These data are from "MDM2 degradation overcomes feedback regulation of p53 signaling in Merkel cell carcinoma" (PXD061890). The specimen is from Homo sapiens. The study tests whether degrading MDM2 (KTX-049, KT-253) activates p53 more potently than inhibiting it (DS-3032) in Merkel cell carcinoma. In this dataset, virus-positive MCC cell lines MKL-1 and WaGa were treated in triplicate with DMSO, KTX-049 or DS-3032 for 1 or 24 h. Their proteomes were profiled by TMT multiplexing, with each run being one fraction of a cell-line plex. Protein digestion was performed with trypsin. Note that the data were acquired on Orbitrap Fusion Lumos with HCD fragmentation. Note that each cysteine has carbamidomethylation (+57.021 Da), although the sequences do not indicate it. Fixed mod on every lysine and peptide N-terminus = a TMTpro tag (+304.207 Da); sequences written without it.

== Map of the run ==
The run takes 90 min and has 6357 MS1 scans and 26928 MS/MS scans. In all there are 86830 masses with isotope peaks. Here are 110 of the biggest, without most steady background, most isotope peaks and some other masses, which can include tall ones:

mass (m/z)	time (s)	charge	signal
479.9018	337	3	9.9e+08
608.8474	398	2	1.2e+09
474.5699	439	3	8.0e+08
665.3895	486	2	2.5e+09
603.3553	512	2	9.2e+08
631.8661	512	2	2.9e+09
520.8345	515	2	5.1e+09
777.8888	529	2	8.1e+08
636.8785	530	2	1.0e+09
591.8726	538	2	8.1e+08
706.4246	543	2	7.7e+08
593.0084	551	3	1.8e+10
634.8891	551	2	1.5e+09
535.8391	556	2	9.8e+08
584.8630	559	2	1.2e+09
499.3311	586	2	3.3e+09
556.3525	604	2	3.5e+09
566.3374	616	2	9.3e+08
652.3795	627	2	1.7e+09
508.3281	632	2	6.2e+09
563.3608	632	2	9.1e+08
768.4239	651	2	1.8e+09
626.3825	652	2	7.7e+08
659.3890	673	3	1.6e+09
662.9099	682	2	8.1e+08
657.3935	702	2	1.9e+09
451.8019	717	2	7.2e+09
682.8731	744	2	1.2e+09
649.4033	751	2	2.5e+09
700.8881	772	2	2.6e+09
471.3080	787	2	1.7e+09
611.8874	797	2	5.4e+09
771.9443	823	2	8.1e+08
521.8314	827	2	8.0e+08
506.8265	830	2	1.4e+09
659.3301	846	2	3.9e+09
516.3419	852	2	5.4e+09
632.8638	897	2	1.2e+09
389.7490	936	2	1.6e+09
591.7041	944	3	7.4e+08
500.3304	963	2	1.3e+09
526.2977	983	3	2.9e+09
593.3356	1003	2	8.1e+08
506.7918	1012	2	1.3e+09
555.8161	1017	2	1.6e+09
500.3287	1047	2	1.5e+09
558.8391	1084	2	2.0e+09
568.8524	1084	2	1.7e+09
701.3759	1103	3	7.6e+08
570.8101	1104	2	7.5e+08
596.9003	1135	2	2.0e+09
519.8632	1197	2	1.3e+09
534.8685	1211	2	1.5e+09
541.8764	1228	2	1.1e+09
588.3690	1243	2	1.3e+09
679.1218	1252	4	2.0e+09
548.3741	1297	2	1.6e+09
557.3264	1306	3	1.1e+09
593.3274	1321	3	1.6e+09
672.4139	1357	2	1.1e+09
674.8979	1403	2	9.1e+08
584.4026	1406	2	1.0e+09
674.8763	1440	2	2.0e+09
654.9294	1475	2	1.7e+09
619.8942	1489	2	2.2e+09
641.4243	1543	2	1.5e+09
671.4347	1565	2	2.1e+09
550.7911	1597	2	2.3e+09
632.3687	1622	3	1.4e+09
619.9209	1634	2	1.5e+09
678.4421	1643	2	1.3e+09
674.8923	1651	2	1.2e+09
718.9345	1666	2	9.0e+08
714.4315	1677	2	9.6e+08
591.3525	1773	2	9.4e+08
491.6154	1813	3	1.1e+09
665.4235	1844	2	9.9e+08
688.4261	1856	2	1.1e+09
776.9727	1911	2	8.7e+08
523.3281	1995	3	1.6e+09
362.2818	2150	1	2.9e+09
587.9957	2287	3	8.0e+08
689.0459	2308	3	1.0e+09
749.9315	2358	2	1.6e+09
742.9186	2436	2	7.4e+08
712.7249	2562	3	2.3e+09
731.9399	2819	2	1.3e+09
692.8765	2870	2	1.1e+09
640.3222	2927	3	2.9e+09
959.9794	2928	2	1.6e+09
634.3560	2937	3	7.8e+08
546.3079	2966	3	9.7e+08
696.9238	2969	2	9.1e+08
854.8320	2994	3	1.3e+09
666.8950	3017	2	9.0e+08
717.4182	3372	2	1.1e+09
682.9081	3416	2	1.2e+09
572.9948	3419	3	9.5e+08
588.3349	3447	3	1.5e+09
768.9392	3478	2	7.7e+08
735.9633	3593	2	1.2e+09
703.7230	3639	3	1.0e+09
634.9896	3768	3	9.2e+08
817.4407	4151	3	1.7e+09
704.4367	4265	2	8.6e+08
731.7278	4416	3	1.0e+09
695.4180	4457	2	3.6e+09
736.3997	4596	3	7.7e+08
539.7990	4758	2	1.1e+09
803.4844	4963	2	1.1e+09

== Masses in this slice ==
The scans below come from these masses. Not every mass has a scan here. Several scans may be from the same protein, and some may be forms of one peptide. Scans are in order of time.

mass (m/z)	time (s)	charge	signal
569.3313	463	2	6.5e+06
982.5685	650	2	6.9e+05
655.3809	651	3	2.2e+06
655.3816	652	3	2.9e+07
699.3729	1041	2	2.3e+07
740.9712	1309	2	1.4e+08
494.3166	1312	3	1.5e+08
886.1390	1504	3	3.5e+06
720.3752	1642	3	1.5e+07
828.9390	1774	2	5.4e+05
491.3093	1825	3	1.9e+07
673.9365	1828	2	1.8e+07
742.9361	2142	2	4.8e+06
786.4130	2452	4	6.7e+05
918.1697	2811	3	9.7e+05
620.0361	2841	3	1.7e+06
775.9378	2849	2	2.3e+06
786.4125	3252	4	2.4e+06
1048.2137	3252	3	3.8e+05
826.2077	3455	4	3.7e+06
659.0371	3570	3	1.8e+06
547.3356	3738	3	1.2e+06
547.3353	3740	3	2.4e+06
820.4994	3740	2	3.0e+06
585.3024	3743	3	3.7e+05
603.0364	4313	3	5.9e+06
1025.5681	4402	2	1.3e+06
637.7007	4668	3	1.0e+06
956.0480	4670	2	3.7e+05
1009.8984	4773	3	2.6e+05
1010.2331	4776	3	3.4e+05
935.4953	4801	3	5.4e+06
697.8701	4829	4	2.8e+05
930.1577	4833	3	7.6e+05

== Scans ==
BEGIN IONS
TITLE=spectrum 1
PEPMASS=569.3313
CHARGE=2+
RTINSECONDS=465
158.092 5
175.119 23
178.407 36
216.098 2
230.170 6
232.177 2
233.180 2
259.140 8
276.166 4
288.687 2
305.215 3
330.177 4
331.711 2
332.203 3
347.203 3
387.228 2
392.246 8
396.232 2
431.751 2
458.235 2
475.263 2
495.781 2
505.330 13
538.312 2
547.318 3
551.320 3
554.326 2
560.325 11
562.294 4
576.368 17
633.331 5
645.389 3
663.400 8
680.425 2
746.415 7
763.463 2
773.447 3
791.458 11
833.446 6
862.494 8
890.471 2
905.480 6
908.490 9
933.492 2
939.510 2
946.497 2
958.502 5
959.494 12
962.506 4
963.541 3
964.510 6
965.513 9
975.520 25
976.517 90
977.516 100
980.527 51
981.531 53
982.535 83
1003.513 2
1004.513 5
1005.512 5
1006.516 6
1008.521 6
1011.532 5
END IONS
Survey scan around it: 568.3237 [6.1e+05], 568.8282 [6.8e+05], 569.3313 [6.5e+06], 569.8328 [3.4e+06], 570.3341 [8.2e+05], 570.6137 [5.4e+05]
Possible peptides:
1. SLASQATR (firm)
Source protein: ADP-ribosylation factor GTPase-activating protein 3 (ARFGAP3, Q9NP61)
Peak assignments: y1 (175.119) | y2 (276.166) | y3 (347.203) | y4 (475.263) | y5 (562.294) | y6 (633.331) | y7 (746.415) | b1 (392.246) | b2 (505.330) | b3 (576.368) | b4 (663.400) | b5 (791.458) | b6 (862.494) | b7 (963.541) | y1-NH3 (158.092) | y2-NH3 (259.140) | y3-NH3 (330.177) | y4-NH3 (458.235) | b4-H2O (645.389) | b5-H2O (773.447) | a5 (763.463) | precursor-H2O²⁺ (560.325) | whole tag (305.215)

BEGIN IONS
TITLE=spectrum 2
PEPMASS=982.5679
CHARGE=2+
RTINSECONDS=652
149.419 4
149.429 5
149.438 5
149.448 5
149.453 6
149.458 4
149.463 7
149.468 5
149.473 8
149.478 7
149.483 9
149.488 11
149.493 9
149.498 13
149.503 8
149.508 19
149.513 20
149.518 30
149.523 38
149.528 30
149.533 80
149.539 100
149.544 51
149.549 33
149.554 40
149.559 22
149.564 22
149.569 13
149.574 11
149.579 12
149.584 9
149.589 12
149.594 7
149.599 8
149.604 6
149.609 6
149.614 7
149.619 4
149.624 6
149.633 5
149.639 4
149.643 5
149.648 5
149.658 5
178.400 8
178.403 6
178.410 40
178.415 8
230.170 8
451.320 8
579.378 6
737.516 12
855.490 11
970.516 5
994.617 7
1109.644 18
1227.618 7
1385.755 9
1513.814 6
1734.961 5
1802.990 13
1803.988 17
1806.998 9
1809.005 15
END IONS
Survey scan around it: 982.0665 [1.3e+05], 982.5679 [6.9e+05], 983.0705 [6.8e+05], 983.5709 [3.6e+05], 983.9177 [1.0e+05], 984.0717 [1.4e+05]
Possible peptides:
1. KQEDFEQK (good)
Source protein: Protein KRI1 homolog (KRI1, Q8N9T8)
Peak assignments: y1 (451.320) | y2 (579.378) | y4 (855.490) | y5 (970.516) | y7 (1227.618) | b1 (737.516) | b3 (994.617) | b4 (1109.644) | b6 (1385.755) | b7 (1513.814)

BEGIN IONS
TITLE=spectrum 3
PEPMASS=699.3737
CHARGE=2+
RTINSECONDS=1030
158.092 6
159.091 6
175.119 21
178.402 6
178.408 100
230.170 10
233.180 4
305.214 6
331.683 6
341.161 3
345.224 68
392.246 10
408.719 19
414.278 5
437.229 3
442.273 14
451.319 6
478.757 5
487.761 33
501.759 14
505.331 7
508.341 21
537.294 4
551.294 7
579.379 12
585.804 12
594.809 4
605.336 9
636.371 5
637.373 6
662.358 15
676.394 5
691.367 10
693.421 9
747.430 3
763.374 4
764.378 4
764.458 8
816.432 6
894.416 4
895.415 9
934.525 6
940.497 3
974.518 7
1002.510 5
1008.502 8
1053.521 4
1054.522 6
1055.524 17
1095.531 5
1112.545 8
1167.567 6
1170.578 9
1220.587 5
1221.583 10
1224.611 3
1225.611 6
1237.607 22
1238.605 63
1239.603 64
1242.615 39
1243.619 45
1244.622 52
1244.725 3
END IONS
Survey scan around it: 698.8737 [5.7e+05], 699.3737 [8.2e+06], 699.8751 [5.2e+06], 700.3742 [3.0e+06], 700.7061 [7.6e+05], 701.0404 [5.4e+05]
Possible peptides:
1. SIMGGSTDGLR (tentative)
Source protein: Protein transport protein Sec31A (SEC31A, O94979), if the peptide is right
Peak assignments: y1 (175.119) | y3 (345.224) | b1 (392.246) | b2 (505.331) | b3 (636.371) | b8 (1053.521) | y1-NH3 (158.092) | whole tag (305.214)

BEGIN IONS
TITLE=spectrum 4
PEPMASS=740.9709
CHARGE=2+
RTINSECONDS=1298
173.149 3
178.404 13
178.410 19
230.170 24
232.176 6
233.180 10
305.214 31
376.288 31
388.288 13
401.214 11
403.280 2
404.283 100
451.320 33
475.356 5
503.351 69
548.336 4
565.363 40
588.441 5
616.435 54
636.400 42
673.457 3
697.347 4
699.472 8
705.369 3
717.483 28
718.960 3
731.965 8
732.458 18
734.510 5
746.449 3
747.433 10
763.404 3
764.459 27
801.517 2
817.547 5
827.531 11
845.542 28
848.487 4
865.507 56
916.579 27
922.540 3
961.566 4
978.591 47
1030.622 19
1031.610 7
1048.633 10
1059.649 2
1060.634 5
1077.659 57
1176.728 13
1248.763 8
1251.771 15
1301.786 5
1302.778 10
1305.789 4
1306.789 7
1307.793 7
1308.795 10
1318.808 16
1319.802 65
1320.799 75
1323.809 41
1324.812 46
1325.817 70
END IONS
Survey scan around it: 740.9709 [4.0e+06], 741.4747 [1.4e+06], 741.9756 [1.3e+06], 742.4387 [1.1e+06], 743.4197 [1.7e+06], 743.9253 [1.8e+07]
Possible peptides:
1. VVLTQANK (firm)
Source protein: Protein transport protein Sec31A (SEC31A, O94979)
Peak assignments: y1 (451.320) | y2 (565.363) | y3 (636.400) | y4 (764.459) | y5 (865.507) | y6 (978.591) | y7 (1077.659) | b1 (404.283) | b2 (503.351) | b3 (616.435) | b4 (717.483) | b5 (845.542) | b6 (916.579) | b7 (1030.622) | y2-NH3 (548.336) | y4-H2O (746.449) | y4-NH3 (747.433) | y5-NH3 (848.487) | y6-NH3 (961.566) | y7-H2O (1059.649) | y7-NH3 (1060.634) | b4-H2O (699.472) | b5-H2O (827.531) | a1 (376.288) | a2 (475.356) | a3 (588.441) | a5 (817.547) | precursor-H2O²⁺ (731.965) | precursor-NH3²⁺ (732.458) | whole tag (305.214)

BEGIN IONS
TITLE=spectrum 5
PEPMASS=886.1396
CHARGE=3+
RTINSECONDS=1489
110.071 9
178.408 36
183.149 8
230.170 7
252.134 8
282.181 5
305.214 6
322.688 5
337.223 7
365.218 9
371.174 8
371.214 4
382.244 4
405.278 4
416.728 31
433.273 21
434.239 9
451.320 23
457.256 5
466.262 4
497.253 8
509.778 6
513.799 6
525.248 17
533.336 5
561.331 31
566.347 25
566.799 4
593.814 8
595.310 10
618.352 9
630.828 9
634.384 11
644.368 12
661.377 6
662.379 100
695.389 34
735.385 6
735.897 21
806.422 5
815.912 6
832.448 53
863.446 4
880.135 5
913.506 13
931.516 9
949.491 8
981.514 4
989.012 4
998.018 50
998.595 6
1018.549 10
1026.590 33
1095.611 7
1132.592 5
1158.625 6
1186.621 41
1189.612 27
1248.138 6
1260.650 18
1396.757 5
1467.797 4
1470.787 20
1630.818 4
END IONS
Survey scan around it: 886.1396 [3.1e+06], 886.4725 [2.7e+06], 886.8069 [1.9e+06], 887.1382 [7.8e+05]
Possible peptides:
1. QQTPPGLCPLAGNSVHEDK (firm)
Source protein: Oligoribonuclease, mitochondrial (REXO2, Q9Y3B8)
Peak assignments: y1 (451.320) | y2 (566.347) | y3 (695.389) | y4 (832.448) | y4²⁺ (416.728) | y5 (931.516) | y5²⁺ (466.262) | y6 (1018.549) | y6²⁺ (509.778) | y7 (1132.592) | y7²⁺ (566.799) | y8 (1189.612) | y8²⁺ (595.310) | y9 (1260.650) | y9²⁺ (630.828) | y11 (1470.787) | y11²⁺ (735.897) | y12 (1630.818) | y12²⁺ (815.912) | y15²⁺ (949.491) | y16²⁺ (998.018) | b1 (433.273) | b2 (561.331) | b3 (662.379) | b6 (913.506) | b7 (1026.590) | b8 (1186.621) | b10 (1396.757) | b11 (1467.797) | b16²⁺ (981.514) | y5-H2O²⁺ (457.256) | y13-H2O²⁺ (863.446) | y16-H2O²⁺ (989.012) | b3-H2O (644.368) | a1 (405.278) | a2 (533.336) | a3 (634.384) | a7 (998.595) | a8 (1158.625) | precursor-H2O³⁺ (880.135) | int(PPG) (252.134) | int(PLA) (282.181) | int(PPGL) (365.218) | int(LCP) (371.174) | int(PPGLC) (525.248) | immonium H (110.071) | whole tag (305.214)

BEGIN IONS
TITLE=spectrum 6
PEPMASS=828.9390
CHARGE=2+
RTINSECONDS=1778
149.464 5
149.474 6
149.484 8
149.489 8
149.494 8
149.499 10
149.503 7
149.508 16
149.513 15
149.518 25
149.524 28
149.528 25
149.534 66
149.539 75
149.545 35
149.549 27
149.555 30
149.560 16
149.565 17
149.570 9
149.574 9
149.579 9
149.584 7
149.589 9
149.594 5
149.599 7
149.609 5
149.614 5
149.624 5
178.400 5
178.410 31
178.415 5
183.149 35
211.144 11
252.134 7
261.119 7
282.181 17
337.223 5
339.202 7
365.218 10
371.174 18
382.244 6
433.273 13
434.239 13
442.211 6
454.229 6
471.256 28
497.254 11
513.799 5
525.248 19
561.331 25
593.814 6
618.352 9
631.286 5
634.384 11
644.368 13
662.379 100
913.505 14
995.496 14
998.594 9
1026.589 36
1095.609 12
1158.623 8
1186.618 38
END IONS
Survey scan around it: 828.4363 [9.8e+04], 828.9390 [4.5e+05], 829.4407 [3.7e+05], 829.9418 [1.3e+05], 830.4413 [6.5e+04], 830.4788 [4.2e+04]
Against scan 5, the neutral mass is about 999.53 Da lighter. The peaks in common include that scan's b1, b2, b3, b6, b7 and b8. Shifted by that mass: scan 5's y9 to 261.119 (y3 here), y11 to 471.256 (y5 here), y12 to 631.286 (y6 here).
Possible peptides:
1. QQTPPGLCPLAGN (firm)
Source protein: Oligoribonuclease, mitochondrial (REXO2, Q9Y3B8)
Peak assignments: y3 (261.119) | y5 (471.256) | y6 (631.286) | y10 (995.496) | b1 (433.273) | b2 (561.331) | b3 (662.379) | b6 (913.505) | b7 (1026.589) | b8 (1186.618) | y5-NH3 (454.229) | b3-H2O (644.368) | a3 (634.384) | a7 (998.594) | a8 (1158.623) | int(PPG) (252.134) | int(PLA) (282.181) | int(PLAG) (339.202) | int(PPGL) (365.218) | int(LCP) (371.174) | int(CPLA) (442.211) | int(PPGLC) (525.248)

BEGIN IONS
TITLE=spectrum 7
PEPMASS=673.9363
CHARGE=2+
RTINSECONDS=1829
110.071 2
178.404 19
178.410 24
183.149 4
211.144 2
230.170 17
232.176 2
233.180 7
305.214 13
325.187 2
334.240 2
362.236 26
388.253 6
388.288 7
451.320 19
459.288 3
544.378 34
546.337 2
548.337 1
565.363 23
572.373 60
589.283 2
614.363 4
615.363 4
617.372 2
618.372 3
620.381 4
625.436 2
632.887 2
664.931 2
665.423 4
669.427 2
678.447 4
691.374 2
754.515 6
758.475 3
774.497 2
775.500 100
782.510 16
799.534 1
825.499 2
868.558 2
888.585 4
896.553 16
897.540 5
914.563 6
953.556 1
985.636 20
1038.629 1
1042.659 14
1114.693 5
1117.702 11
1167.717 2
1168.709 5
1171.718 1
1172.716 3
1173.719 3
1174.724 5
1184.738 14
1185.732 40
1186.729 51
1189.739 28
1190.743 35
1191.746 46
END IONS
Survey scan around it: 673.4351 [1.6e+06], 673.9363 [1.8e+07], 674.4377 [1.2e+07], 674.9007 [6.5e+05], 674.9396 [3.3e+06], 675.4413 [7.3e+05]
Possible peptides:
1. GPLPLNK (firm)
Source protein: TP53-binding protein 1 (TP53BP1, Q12888)
Peak assignments: y1 (451.320) | y2 (565.363) | y3 (678.447) | y4 (775.500) | y4²⁺ (388.253) | y5 (888.585) | y6 (985.636) | b1 (362.236) | b2 (459.288) | b3 (572.373) | b4 (669.427) | b5 (782.510) | b6 (896.553) | y2-NH3 (548.337) | y4-NH3 (758.475) | a1 (334.240) | a3 (544.378) | a5 (754.515) | a6 (868.558) | precursor-H2O²⁺ (664.931) | precursor-NH3²⁺ (665.423) | int(PL-CO) (183.149) | int(PL) (211.144) | int(PLN) (325.187) | whole tag (305.214)

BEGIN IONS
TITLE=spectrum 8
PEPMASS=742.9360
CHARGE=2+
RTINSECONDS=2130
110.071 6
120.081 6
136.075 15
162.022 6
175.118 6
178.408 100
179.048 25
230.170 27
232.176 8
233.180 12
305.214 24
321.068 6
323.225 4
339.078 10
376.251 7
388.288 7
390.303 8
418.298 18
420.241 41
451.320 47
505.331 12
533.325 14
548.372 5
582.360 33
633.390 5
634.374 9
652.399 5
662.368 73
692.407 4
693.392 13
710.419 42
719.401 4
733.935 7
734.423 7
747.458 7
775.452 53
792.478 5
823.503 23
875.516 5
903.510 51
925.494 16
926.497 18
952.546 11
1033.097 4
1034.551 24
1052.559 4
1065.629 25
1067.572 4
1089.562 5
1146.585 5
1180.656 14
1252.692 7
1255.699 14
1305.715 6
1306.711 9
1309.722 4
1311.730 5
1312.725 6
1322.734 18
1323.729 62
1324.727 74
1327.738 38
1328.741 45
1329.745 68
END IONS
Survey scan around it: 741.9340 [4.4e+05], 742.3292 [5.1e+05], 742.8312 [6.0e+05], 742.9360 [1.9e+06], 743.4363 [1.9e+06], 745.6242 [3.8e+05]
Possible peptides:
1. DLEIQMK (firm)
Source protein: ADP-ribosylation factor GTPase-activating protein 3 (ARFGAP3, Q9NP61)
Peak assignments: y1 (451.320) | y2 (582.360) | y3 (710.419) | y4 (823.503) | y5 (952.546) | y6 (1065.629) | b1 (420.241) | b2 (533.325) | b3 (662.368) | b4 (775.452) | b5 (903.510) | b6 (1034.551) | y3-H2O (692.407) | y3-NH3 (693.392) | a2 (505.331) | a3 (634.374) | a4 (747.458) | a5 (875.516) | precursor-H2O²⁺ (733.935) | precursor-NH3²⁺ (734.423) | whole tag (305.214)

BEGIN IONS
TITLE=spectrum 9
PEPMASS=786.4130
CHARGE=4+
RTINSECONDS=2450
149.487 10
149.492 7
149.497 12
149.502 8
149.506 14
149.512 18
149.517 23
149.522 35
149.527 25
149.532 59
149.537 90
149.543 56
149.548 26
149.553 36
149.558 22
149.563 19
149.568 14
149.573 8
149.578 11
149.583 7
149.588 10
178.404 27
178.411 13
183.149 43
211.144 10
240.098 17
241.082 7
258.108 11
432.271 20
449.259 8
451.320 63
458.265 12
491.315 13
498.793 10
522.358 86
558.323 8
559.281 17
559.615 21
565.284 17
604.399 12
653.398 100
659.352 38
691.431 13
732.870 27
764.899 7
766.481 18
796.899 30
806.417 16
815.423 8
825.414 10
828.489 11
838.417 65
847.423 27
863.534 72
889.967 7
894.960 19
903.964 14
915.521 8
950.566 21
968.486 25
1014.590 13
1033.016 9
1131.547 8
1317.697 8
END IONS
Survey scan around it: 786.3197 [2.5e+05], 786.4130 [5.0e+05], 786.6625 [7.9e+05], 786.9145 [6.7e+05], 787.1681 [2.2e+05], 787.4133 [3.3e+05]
Possible peptides:
1. SVISHSVTSDM[Oxidation]QTIEQESPIMAK (firm)
Source protein: ADP-ribosylation factor GTPase-activating protein 3 (ARFGAP3, Q9NP61)
Peak assignments: y1 (451.320) | y2 (522.358) | y3 (653.398) | y4 (766.481) | y5 (863.534) | y5²⁺ (432.271) | y6 (950.566) | b2 (491.315) | b3 (604.399) | b4 (691.431) | b5 (828.489) | b6 (915.521) | b6²⁺ (458.265) | b7 (1014.590) | b8²⁺ (558.323) | b10 (1317.697) | b10²⁺ (659.352) | b11²⁺ (732.870) | b12²⁺ (796.899) | b13²⁺ (847.423) | b14²⁺ (903.964) | b15²⁺ (968.486) | b6-H2O²⁺ (449.259) | b7-H2O²⁺ (498.793) | b13-H2O²⁺ (838.417) | b14-H2O²⁺ (894.960) | b18-H2O²⁺ (1131.547) | int(PI-CO) (183.149) | int(PI) (211.144) | int(EQ-H2O) (240.098) | int(EQ) (258.108)

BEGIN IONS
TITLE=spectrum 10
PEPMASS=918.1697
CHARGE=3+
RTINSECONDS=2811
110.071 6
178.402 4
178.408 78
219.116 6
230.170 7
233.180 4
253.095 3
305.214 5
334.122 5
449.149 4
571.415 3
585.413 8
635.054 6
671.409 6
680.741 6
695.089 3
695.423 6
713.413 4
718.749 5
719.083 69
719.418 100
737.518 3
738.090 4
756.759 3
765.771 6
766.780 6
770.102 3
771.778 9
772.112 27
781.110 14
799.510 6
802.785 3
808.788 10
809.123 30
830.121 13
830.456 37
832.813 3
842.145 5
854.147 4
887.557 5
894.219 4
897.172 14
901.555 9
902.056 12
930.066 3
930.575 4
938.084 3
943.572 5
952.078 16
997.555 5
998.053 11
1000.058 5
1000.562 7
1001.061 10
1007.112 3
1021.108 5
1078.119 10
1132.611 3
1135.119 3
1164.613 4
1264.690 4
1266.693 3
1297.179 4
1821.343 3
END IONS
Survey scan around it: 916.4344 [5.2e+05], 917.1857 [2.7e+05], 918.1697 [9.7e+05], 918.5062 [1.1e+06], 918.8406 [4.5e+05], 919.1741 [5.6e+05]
Possible peptides:
1. KKPTTEGFTHDWM[Oxidation]VF (tentative)
Source protein: Protein ENL (MLLT1, Q03111), if the peptide is right
Peak assignments: b1 (737.518) | b2²⁺ (585.413) | b6²⁺ (799.510) | b8²⁺ (901.555) | b9²⁺ (952.078) | b11²⁺ (1078.119) | b9-NH3²⁺ (943.572) | immonium H (110.071) | whole tag (305.214) | b8²⁺ M+1 (902.056)

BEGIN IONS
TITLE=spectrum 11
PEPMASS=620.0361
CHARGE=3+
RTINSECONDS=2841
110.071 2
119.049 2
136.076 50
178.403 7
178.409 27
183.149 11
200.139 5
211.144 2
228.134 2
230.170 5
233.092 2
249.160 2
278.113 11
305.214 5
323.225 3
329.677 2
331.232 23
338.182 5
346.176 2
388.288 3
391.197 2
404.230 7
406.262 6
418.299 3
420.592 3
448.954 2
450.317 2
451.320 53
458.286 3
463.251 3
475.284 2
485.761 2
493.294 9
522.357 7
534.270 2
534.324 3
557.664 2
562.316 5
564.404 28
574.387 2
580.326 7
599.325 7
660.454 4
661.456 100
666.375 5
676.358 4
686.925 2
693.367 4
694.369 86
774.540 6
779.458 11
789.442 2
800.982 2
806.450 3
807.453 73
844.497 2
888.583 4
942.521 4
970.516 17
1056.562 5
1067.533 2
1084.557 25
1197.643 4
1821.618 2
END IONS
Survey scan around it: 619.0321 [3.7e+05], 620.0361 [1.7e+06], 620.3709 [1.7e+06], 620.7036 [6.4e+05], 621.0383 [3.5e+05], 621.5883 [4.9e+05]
Possible peptides:
1. TSSNLYNLPLK (firm)
Source protein: Zinc finger protein 292 (ZNF292, O60281)
Peak assignments: y1 (451.320) | y2 (564.404) | y3 (661.456) | y3²⁺ (331.232) | y4 (774.540) | y5 (888.583) | b1 (406.262) | b2 (493.294) | b3 (580.326) | b4 (694.369) | b5 (807.453) | b6 (970.516) | b7 (1084.557) | b8 (1197.643) | b2-H2O (475.284) | b3-H2O (562.316) | b4-H2O (676.358) | b5-H2O (789.442) | b7-NH3 (1067.533) | a4 (666.375) | a5 (779.458) | a6 (942.521) | a7 (1056.562) | int(LP-CO) (183.149) | int(NL-CO) (200.139) | int(LP) (211.144) | int(NL) (228.134) | int(YN) (278.113) | int(NLY) (391.197) | immonium Y (136.076) | whole tag (305.214)

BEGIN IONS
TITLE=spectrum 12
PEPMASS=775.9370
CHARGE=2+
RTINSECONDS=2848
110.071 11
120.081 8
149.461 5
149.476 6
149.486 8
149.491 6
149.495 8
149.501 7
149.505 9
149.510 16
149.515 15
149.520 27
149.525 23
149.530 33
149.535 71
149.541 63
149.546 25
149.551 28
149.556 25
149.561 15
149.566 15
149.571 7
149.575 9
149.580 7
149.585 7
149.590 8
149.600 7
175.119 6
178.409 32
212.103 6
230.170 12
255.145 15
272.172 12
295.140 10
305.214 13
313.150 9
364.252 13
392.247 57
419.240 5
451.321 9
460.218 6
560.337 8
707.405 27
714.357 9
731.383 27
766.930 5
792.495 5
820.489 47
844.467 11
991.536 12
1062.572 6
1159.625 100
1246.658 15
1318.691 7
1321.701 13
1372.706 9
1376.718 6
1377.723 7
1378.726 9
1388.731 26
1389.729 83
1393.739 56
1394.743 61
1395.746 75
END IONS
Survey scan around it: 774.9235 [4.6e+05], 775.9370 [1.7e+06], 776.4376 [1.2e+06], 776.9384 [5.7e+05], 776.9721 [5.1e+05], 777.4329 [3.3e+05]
Possible peptides:
1. SPAFLPNTFPR (firm)
Source protein: Zinc finger protein 292 (ZNF292, O60281)
Peak assignments: y1 (175.119) | y2 (272.172) | y3 (419.240) | y6 (731.383) | y7 (844.467) | y8 (991.536) | y9 (1062.572) | y10 (1159.625) | b1 (392.247) | b3 (560.337) | b4 (707.405) | b5 (820.489) | y2-NH3 (255.145) | y6-NH3 (714.357) | a1 (364.252) | a5 (792.495) | precursor-H2O²⁺ (766.930) | int(PNT-H2O) (295.140) | int(PNT) (313.150) | int(PNTF) (460.218) | immonium F (120.081) | whole tag (305.214)

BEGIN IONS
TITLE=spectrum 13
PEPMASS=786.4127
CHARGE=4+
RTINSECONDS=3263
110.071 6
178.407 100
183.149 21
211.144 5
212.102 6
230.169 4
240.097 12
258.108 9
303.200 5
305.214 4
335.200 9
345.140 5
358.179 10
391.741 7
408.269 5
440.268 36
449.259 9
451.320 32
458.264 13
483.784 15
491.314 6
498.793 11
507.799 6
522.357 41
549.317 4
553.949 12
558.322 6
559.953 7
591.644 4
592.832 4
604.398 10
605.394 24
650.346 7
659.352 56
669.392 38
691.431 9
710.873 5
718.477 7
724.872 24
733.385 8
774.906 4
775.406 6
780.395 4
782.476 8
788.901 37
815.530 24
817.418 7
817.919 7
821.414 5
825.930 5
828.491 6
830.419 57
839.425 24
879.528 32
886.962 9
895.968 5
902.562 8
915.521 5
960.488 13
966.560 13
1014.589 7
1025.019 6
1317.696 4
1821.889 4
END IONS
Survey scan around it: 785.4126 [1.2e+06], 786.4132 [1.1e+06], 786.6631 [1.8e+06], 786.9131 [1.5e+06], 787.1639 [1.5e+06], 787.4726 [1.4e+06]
The same precursor as scan 9, but 14 min later. A modification may sit on another residue here, which would move the fragments between the two sites. Shared peaks include that scan's b6, b6²⁺, b7, b8²⁺, b10, b10²⁺, y1 and y2.
Possible peptides:
1. SVISHSVTSDMQTIEQESPIM[Oxidation]AK (firm)
Source protein: ADP-ribosylation factor GTPase-activating protein 3 (ARFGAP3, Q9NP61)
Peak assignments: y1 (451.320) | y2 (522.357) | y3 (669.392) | y3²⁺ (335.200) | y4 (782.476) | y4²⁺ (391.741) | y5 (879.528) | y5²⁺ (440.268) | y6 (966.560) | y6²⁺ (483.784) | b2 (491.314) | b3 (604.398) | b4 (691.431) | b5 (828.491) | b6 (915.521) | b6²⁺ (458.264) | b7 (1014.589) | b7²⁺ (507.799) | b8²⁺ (558.322) | b10 (1317.696) | b10²⁺ (659.352) | b11²⁺ (724.872) | b12²⁺ (788.901) | b13²⁺ (839.425) | b14²⁺ (895.968) | b15²⁺ (960.488) | y3-CH4SO (605.394) | y3-CH4SO²⁺ (303.200) | y4-CH4SO (718.477) | y5-CH4SO (815.530) | y5-CH4SO²⁺ (408.269) | y6-CH4SO (902.562) | y11-NH3²⁺ (775.406) | b6-H2O²⁺ (449.259) | b7-H2O²⁺ (498.793) | b8-H2O²⁺ (549.317) | b9-H2O²⁺ (592.832) | b10-H2O²⁺ (650.346) | b12-NH3²⁺ (780.395) | b13-H2O²⁺ (830.419) | b14-H2O²⁺ (886.962) | int(PI-CO) (183.149) | int(PI) (211.144) | int(EQ-H2O) (240.097) | int(EQ) (258.108) | int(QES) (345.140) | int(PIM[Oxidation]) (358.179) | immonium H (110.071) | whole tag (305.214)

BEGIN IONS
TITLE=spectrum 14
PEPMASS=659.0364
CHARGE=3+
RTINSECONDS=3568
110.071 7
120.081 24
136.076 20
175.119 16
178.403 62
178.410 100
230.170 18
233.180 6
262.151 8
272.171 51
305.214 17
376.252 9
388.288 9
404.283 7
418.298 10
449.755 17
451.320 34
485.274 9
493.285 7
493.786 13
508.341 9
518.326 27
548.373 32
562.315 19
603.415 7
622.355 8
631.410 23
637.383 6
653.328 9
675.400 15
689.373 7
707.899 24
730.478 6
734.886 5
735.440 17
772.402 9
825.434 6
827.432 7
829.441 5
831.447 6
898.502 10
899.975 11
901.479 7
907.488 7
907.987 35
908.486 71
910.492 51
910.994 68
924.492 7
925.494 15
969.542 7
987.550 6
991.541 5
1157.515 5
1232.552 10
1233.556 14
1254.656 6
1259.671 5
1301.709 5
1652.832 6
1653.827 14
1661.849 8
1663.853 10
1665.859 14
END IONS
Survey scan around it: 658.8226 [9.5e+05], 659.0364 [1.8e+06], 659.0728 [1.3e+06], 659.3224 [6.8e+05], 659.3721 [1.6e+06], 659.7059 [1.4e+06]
Possible peptides:
1. AADISLDNLVEGK with a sodium ion in place of a proton (+21.982 Da); the site is not settled (tentative)
Source protein: TP53-binding protein 1 (TP53BP1, Q12888), if the peptide is right
Peak assignments: y1 (451.320) | y2 (508.341) | y6²⁺ (493.285) | b1 (376.252) | b3 (562.315) | b4 (675.400) | whole tag (305.214)

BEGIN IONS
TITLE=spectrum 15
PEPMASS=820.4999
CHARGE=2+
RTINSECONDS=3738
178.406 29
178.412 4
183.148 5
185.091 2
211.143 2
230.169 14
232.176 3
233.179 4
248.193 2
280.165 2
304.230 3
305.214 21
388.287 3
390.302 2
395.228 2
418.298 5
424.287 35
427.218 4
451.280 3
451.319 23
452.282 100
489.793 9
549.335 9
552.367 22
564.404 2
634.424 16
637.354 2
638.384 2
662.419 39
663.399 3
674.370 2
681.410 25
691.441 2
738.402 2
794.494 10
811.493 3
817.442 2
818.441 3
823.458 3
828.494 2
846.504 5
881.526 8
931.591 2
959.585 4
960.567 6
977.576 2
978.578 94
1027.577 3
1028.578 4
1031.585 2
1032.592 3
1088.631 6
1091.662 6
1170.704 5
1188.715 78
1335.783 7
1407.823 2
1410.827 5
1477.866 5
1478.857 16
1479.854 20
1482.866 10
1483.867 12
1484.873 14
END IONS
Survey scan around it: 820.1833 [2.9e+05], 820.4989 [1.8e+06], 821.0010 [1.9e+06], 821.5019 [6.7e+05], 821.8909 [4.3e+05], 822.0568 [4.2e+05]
Possible peptides:
1. FPLPSIETK (firm)
Source protein: Small subunit processome component 20 homolog (UTP20, O75691)
Peak assignments: y1 (451.319) | y2 (552.367) | y3 (681.410) | y4 (794.494) | y5 (881.526) | y6 (978.578) | y6²⁺ (489.793) | y7 (1091.662) | y8 (1188.715) | b1 (452.282) | b2 (549.335) | b3 (662.419) | b5 (846.504) | b6 (959.585) | b7 (1088.631) | y3-H2O (663.399) | y6-H2O (960.567) | y8-H2O (1170.704) | b5-H2O (828.494) | a1 (424.287) | a3 (634.424) | a6 (931.591) | precursor-H2O²⁺ (811.493) | int(PL-CO) (183.148) | int(PS) (185.091) | int(PL) (211.143) | int(PLPS) (395.228) | int(PSIE) (427.218) | int(PLPSIE) (637.354) | whole tag (305.214)

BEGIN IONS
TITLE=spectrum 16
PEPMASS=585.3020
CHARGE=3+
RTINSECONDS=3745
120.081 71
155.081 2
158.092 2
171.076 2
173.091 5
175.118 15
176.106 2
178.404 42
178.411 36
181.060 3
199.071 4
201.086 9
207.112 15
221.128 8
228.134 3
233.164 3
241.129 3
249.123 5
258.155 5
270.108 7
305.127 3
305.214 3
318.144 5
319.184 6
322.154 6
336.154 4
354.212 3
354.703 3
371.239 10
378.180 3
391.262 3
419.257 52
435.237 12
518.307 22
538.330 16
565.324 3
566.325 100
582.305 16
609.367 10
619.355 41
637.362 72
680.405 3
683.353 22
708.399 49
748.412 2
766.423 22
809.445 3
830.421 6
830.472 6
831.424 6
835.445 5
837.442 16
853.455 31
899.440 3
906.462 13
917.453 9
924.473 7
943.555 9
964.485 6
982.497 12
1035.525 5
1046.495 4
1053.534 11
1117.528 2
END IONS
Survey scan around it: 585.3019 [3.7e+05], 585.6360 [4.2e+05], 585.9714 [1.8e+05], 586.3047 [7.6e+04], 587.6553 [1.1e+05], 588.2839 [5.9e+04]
Possible peptides:
1. NFAAESFTFLM[Oxidation]R (firm)
Source protein: Small subunit processome component 20 homolog (UTP20, O75691)
Peak assignments: y1 (175.118) | y2 (322.154) | y3 (435.237) | y4 (582.305) | y5 (683.353) | y6 (830.421) | y7 (917.453) | y8 (1046.495) | y9 (1117.528) | b1 (419.257) | b2 (566.325) | b3 (637.362) | b4 (708.399) | b5 (837.442) | b6 (924.473) | y1-NH3 (158.092) | y2-CH4SO (258.155) | y2-NH3 (305.127) | y3-CH4SO (371.239) | y4-CH4SO (518.307) | y6-CH4SO (766.423) | y7-CH4SO (853.455) | y7-H2O (899.440) | y8-CH4SO (982.497) | b3-H2O (619.355) | b6-H2O (906.462) | b7-H2O (1053.534) | a1 (391.262) | a2 (538.330) | a3 (609.367) | a4 (680.405) | a5 (809.445) | int(AE-CO) (173.091) | int(AE) (201.086) | int(FT-CO) (221.128) | int(FT) (249.123) | int(SFT-H2O) (318.144) | int(SFT) (336.154) | immonium F (120.081) | whole tag (305.214) | y6 M+1 (831.424)

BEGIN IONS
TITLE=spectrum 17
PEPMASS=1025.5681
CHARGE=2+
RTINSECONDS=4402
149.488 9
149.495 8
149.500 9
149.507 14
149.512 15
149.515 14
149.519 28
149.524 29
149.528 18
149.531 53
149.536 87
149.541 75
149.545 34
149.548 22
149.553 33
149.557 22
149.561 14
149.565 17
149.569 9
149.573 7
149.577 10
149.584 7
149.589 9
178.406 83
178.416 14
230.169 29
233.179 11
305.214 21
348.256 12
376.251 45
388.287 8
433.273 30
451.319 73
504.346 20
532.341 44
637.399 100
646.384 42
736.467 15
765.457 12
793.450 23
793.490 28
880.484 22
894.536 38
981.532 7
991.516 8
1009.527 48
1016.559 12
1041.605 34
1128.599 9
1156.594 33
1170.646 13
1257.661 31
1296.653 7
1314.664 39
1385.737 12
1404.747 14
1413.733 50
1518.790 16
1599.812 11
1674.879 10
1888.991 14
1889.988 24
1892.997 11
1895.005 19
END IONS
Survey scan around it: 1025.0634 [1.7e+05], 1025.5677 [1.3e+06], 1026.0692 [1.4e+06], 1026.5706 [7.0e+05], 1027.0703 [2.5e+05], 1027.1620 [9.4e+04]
Possible peptides:
1. AGVNFSEFTGVWK (firm)
Source protein: Programmed cell death protein 6 (PDCD6, O75340)
Peak assignments: y1 (451.319) | y2 (637.399) | y3 (736.467) | y4 (793.490) | y5 (894.536) | y6 (1041.605) | y7 (1170.646) | y9 (1404.747) | y10 (1518.790) | y12 (1674.879) | b1 (376.251) | b2 (433.273) | b3 (532.341) | b4 (646.384) | b5 (793.450) | b6 (880.484) | b7 (1009.527) | b8 (1156.594) | b10 (1314.664) | b11 (1413.733) | b12 (1599.812) | b7-H2O (991.516) | b10-H2O (1296.653) | a1 (348.256) | a3 (504.346) | a5 (765.457) | a7 (981.532) | a8 (1128.599) | a11 (1385.737) | precursor-H2O²⁺ (1016.559) | whole tag (305.214)

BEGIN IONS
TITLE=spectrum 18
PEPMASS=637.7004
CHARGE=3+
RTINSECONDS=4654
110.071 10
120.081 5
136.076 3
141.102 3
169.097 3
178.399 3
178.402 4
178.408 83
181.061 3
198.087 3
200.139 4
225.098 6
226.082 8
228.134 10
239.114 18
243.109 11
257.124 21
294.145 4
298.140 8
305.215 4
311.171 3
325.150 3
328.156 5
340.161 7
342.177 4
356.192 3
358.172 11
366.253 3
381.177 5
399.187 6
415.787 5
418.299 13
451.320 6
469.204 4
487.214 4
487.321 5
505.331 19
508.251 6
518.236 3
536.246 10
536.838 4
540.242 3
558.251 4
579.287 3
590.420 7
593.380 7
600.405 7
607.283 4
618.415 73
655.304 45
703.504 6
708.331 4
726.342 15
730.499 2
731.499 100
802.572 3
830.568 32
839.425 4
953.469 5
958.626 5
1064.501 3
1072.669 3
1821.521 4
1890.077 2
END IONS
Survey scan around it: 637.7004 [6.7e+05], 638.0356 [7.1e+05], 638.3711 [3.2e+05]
Possible peptides:
1. LSLLVQNLAPAETHT (firm)
Source protein: Inositol polyphosphate 1-phosphatase (INPP1, P49441)
Peak assignments: y2 (257.124) | y3 (358.172) | y4 (487.214) | y5 (558.251) | y6 (655.304) | y6²⁺ (328.156) | y7 (726.342) | y8 (839.425) | y9 (953.469) | b1 (418.299) | b2 (505.331) | b3 (618.415) | b4 (731.499) | b5 (830.568) | b6 (958.626) | b7 (1072.669) | y2-H2O (239.114) | y3-H2O (340.161) | y4-H2O (469.204) | y5-H2O (540.242) | y7-H2O (708.331) | y10-NH3 (1064.501) | b2-H2O (487.321) | b3-H2O (600.405) | a3 (590.420) | a4 (703.504) | a5 (802.572) | int(AP-CO) (141.102) | int(AP) (169.097) | int(VQ-CO) (200.139) | int(VQ) (228.134) | int(QN) (243.109) | int(PAE) (298.140) | int(VQN) (342.177) | int(QNL) (356.192) | int(PAET) (399.187) | int(PAETH) (536.246) | immonium H (110.071) | whole tag (305.215)

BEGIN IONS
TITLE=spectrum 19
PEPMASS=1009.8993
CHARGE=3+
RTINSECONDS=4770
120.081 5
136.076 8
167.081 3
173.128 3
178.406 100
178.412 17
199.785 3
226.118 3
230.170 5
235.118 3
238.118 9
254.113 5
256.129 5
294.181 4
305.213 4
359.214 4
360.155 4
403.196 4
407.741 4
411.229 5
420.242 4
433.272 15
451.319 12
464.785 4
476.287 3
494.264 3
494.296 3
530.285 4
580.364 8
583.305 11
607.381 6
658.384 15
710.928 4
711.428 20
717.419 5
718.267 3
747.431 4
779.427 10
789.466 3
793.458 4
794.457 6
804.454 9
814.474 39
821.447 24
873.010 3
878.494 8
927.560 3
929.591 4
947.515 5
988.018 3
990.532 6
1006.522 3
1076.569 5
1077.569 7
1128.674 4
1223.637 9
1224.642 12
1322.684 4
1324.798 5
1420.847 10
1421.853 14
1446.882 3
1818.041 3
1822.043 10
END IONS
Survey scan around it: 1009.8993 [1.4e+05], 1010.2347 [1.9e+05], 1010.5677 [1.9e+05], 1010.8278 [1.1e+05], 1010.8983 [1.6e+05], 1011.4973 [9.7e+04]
Possible peptides:
1. GAPQYPSAFPSSLPPVSLLPHEK (firm)
Source protein: Histone acetyltransferase KAT6B (KAT6B, Q8WYB5)
Peak assignments: y1 (451.319) | y2 (580.364) | y3 (717.419) | y3²⁺ (359.214) | y4 (814.474) | y4²⁺ (407.741) | y5 (927.560) | y10 (1420.847) | y10²⁺ (710.928) | b2 (433.272) | b4 (658.384) | b5 (821.447) | b8 (1076.569) | b9 (1223.637) | a5 (793.458) | int(PSA-H2O) (238.118) | int(PSA) (256.129) | int(PPV) (294.181) | int(PSAF) (403.196) | int(PPVSL) (494.296) | int(PPVSLL) (607.381) | immonium F (120.081) | immonium Y (136.076) | whole tag (305.213) | b9 M+1 (1224.642) | y10 M+1 (1421.853)

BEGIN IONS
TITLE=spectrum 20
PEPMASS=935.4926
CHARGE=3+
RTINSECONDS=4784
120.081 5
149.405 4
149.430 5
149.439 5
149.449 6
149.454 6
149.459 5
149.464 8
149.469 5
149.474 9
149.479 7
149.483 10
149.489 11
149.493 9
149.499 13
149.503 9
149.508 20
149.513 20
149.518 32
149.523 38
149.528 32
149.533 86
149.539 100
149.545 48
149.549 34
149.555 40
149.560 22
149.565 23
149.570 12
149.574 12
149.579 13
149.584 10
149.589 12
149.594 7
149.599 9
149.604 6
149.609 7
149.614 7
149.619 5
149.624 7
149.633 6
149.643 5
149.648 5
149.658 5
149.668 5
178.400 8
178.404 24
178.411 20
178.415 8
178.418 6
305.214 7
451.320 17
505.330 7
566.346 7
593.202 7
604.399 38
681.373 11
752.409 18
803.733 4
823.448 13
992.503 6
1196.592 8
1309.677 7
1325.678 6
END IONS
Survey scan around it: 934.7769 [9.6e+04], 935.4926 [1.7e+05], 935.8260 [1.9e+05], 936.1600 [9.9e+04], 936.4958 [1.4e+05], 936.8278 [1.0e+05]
Possible peptides:
1. TVVP[Oxidation]CDFGLSTEEILAADDK (tentative)
Source protein: Protein KRI1 homolog (KRI1, Q8N9T8), if the peptide is right
Peak assignments: y1 (451.320) | y2 (566.346) | y3 (681.373) | y4 (752.409) | y5 (823.448) | b2 (505.330) | b3 (604.399) | b6 (992.503) | b8 (1196.592) | b9 (1309.677) | immonium F (120.081) | whole tag (305.214)

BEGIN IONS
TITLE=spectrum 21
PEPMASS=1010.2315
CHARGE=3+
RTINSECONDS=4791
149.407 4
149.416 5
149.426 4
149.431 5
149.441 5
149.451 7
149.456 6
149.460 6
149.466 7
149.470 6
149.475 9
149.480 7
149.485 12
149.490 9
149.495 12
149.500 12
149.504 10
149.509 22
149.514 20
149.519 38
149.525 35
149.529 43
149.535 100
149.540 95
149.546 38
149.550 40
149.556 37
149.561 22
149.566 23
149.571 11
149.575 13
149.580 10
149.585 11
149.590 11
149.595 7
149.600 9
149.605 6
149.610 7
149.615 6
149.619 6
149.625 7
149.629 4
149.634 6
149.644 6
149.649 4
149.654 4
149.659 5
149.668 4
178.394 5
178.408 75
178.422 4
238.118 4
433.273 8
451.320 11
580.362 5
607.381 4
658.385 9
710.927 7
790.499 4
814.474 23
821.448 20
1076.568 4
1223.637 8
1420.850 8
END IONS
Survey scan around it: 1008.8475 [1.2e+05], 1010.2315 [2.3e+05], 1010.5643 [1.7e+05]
Possible peptides:
1. GAPQYPSAFPSSLPPVSLLPHEK as its M+1 isotope (good)
Source protein: Histone acetyltransferase KAT6B (KAT6B, Q8WYB5)
Peak assignments: y1 (451.320) | y2 (580.362) | y4 (814.474) | y10 (1420.850) | y10²⁺ (710.927) | b2 (433.273) | b4 (658.385) | b5 (821.448) | b8 (1076.568) | b9 (1223.637)

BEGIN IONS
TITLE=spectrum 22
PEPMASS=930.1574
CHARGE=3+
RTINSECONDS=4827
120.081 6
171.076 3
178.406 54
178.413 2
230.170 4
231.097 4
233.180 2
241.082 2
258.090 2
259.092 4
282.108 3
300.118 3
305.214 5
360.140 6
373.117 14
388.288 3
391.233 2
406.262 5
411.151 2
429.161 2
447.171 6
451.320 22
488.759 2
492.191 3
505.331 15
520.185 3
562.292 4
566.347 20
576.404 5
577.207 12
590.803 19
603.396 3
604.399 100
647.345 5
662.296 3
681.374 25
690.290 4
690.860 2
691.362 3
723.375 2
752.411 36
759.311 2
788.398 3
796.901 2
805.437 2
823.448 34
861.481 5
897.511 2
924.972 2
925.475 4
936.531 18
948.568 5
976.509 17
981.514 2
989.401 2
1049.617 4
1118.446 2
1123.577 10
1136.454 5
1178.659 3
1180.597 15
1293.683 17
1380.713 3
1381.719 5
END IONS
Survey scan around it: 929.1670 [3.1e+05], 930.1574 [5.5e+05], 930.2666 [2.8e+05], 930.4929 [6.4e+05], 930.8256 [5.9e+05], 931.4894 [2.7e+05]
Possible peptides:
1. TVVPCDFGLSTEEILAADDK (firm)
Source protein: Protein KRI1 homolog (KRI1, Q8N9T8)
Peak assignments: y1 (451.320) | y2 (566.347) | y3 (681.374) | y4 (752.411) | y5 (823.448) | y6 (936.531) | y7 (1049.617) | y8 (1178.659) | b1 (406.262) | b2 (505.331) | b3 (604.399) | b5 (861.481) | b6 (976.509) | b7 (1123.577) | b8 (1180.597) | b9 (1293.683) | b10 (1380.713) | y5-H2O (805.437) | a3 (576.404) | int(TE) (231.097) | int(EE-H2O) (241.082) | int(PC) (258.090) | int(EE) (259.092) | int(TEE) (360.140) | int(PCD) (373.117) | int(STEE) (447.171) | int(PCDF) (520.185) | int(PCDFG) (577.207) | int(PCDFGL) (690.290) | immonium F (120.081) | whole tag (305.214) | b10 M+1 (1381.719)

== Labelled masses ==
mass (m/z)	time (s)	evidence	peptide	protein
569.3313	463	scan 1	SLASQATR	ARFGAP3
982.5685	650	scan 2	KQEDFEQK	KRI1
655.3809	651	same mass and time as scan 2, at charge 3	KQEDFEQK	KRI1
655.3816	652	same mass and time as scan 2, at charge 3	KQEDFEQK	KRI1
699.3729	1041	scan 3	SIMGGSTDGLR (only a guess)	SEC31A, if the peptide is right
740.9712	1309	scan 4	VVLTQANK	SEC31A
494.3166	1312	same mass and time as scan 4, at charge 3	VVLTQANK	SEC31A
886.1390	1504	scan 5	QQTPPGLCPLAGNSVHEDK	REXO2
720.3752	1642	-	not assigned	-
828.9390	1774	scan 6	QQTPPGLCPLAGN	REXO2
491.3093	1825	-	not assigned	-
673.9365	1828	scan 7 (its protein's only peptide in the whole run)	GPLPLNK	TP53BP1 (rests on one peptide)
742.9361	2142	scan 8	DLEIQMK	ARFGAP3
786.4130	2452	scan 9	SVISHSVTSDM[Oxidation]QTIEQESPIMAK	ARFGAP3
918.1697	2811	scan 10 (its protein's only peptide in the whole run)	KKPTTEGFTHDWM[Oxidation]VF (uncertain)	MLLT1, if the peptide is right (rests on one peptide)
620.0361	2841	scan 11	TSSNLYNLPLK	ZNF292
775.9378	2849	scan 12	SPAFLPNTFPR	ZNF292
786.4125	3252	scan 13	SVISHSVTSDMQTIEQESPIM[Oxidation]AK	ARFGAP3
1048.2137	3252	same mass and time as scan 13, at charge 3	SVISHSVTSDMQTIEQESPIM[Oxidation]AK	ARFGAP3
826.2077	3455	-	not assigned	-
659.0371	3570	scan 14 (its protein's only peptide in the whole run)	AADISLDNLVEGK plus a sodium ion in place of a proton (+21.982 Da), site not determined (only a guess)	TP53BP1, if the peptide is right (rests on one peptide)
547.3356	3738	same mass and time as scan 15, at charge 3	FPLPSIETK	UTP20
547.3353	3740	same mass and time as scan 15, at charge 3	FPLPSIETK	UTP20
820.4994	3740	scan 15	FPLPSIETK	UTP20
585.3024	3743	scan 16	NFAAESFTFLM[Oxidation]R	UTP20
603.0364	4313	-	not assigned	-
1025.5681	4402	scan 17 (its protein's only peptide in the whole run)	AGVNFSEFTGVWK	PDCD6 (rests on one peptide)
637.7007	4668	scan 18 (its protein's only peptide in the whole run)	LSLLVQNLAPAETHT	INPP1 (rests on one peptide)
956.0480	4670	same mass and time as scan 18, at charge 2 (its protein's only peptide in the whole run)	LSLLVQNLAPAETHT	INPP1 (rests on one peptide)
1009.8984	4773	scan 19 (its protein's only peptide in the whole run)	GAPQYPSAFPSSLPPVSLLPHEK	KAT6B (rests on one peptide)
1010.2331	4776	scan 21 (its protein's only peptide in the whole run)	GAPQYPSAFPSSLPPVSLLPHEK as its M+1 isotope	KAT6B (rests on one peptide)
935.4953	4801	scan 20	TVVP[Oxidation]CDFGLSTEEILAADDK (only a guess)	KRI1, if the peptide is right
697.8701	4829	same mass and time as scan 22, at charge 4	TVVPCDFGLSTEEILAADDK	KRI1
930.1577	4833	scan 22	TVVPCDFGLSTEEILAADDK	KRI1

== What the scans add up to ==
- Scans 1, 8, 9 and 13: 3 peptides of ADP-ribosylation factor GTPase-activating protein 3 (ARFGAP3, Q9NP61). These scans cover residues 119-126, 281-287 and 314-336 of its 516 residues.
- Scans 2 and 22: 2 peptides of Protein KRI1 homolog (KRI1, Q8N9T8). These scans cover residues 290-297 and 527-546 of its 703 residues. Scan 20 may belong here too.
- Scans 5 and 6: 2 peptides of Oligoribonuclease, mitochondrial (REXO2, Q9Y3B8). These scans cover residues 130-148 of its 237 residues.
- Scans 11 and 12: 2 peptides of Zinc finger protein 292 (ZNF292, O60281). These scans cover residues 1056-1066 and 1462-1472 of its 2723 residues.
- Scans 15 and 16: 2 peptides of Small subunit processome component 20 homolog (UTP20, O75691). These scans cover residues 187-198 and 2143-2151 of its 2785 residues.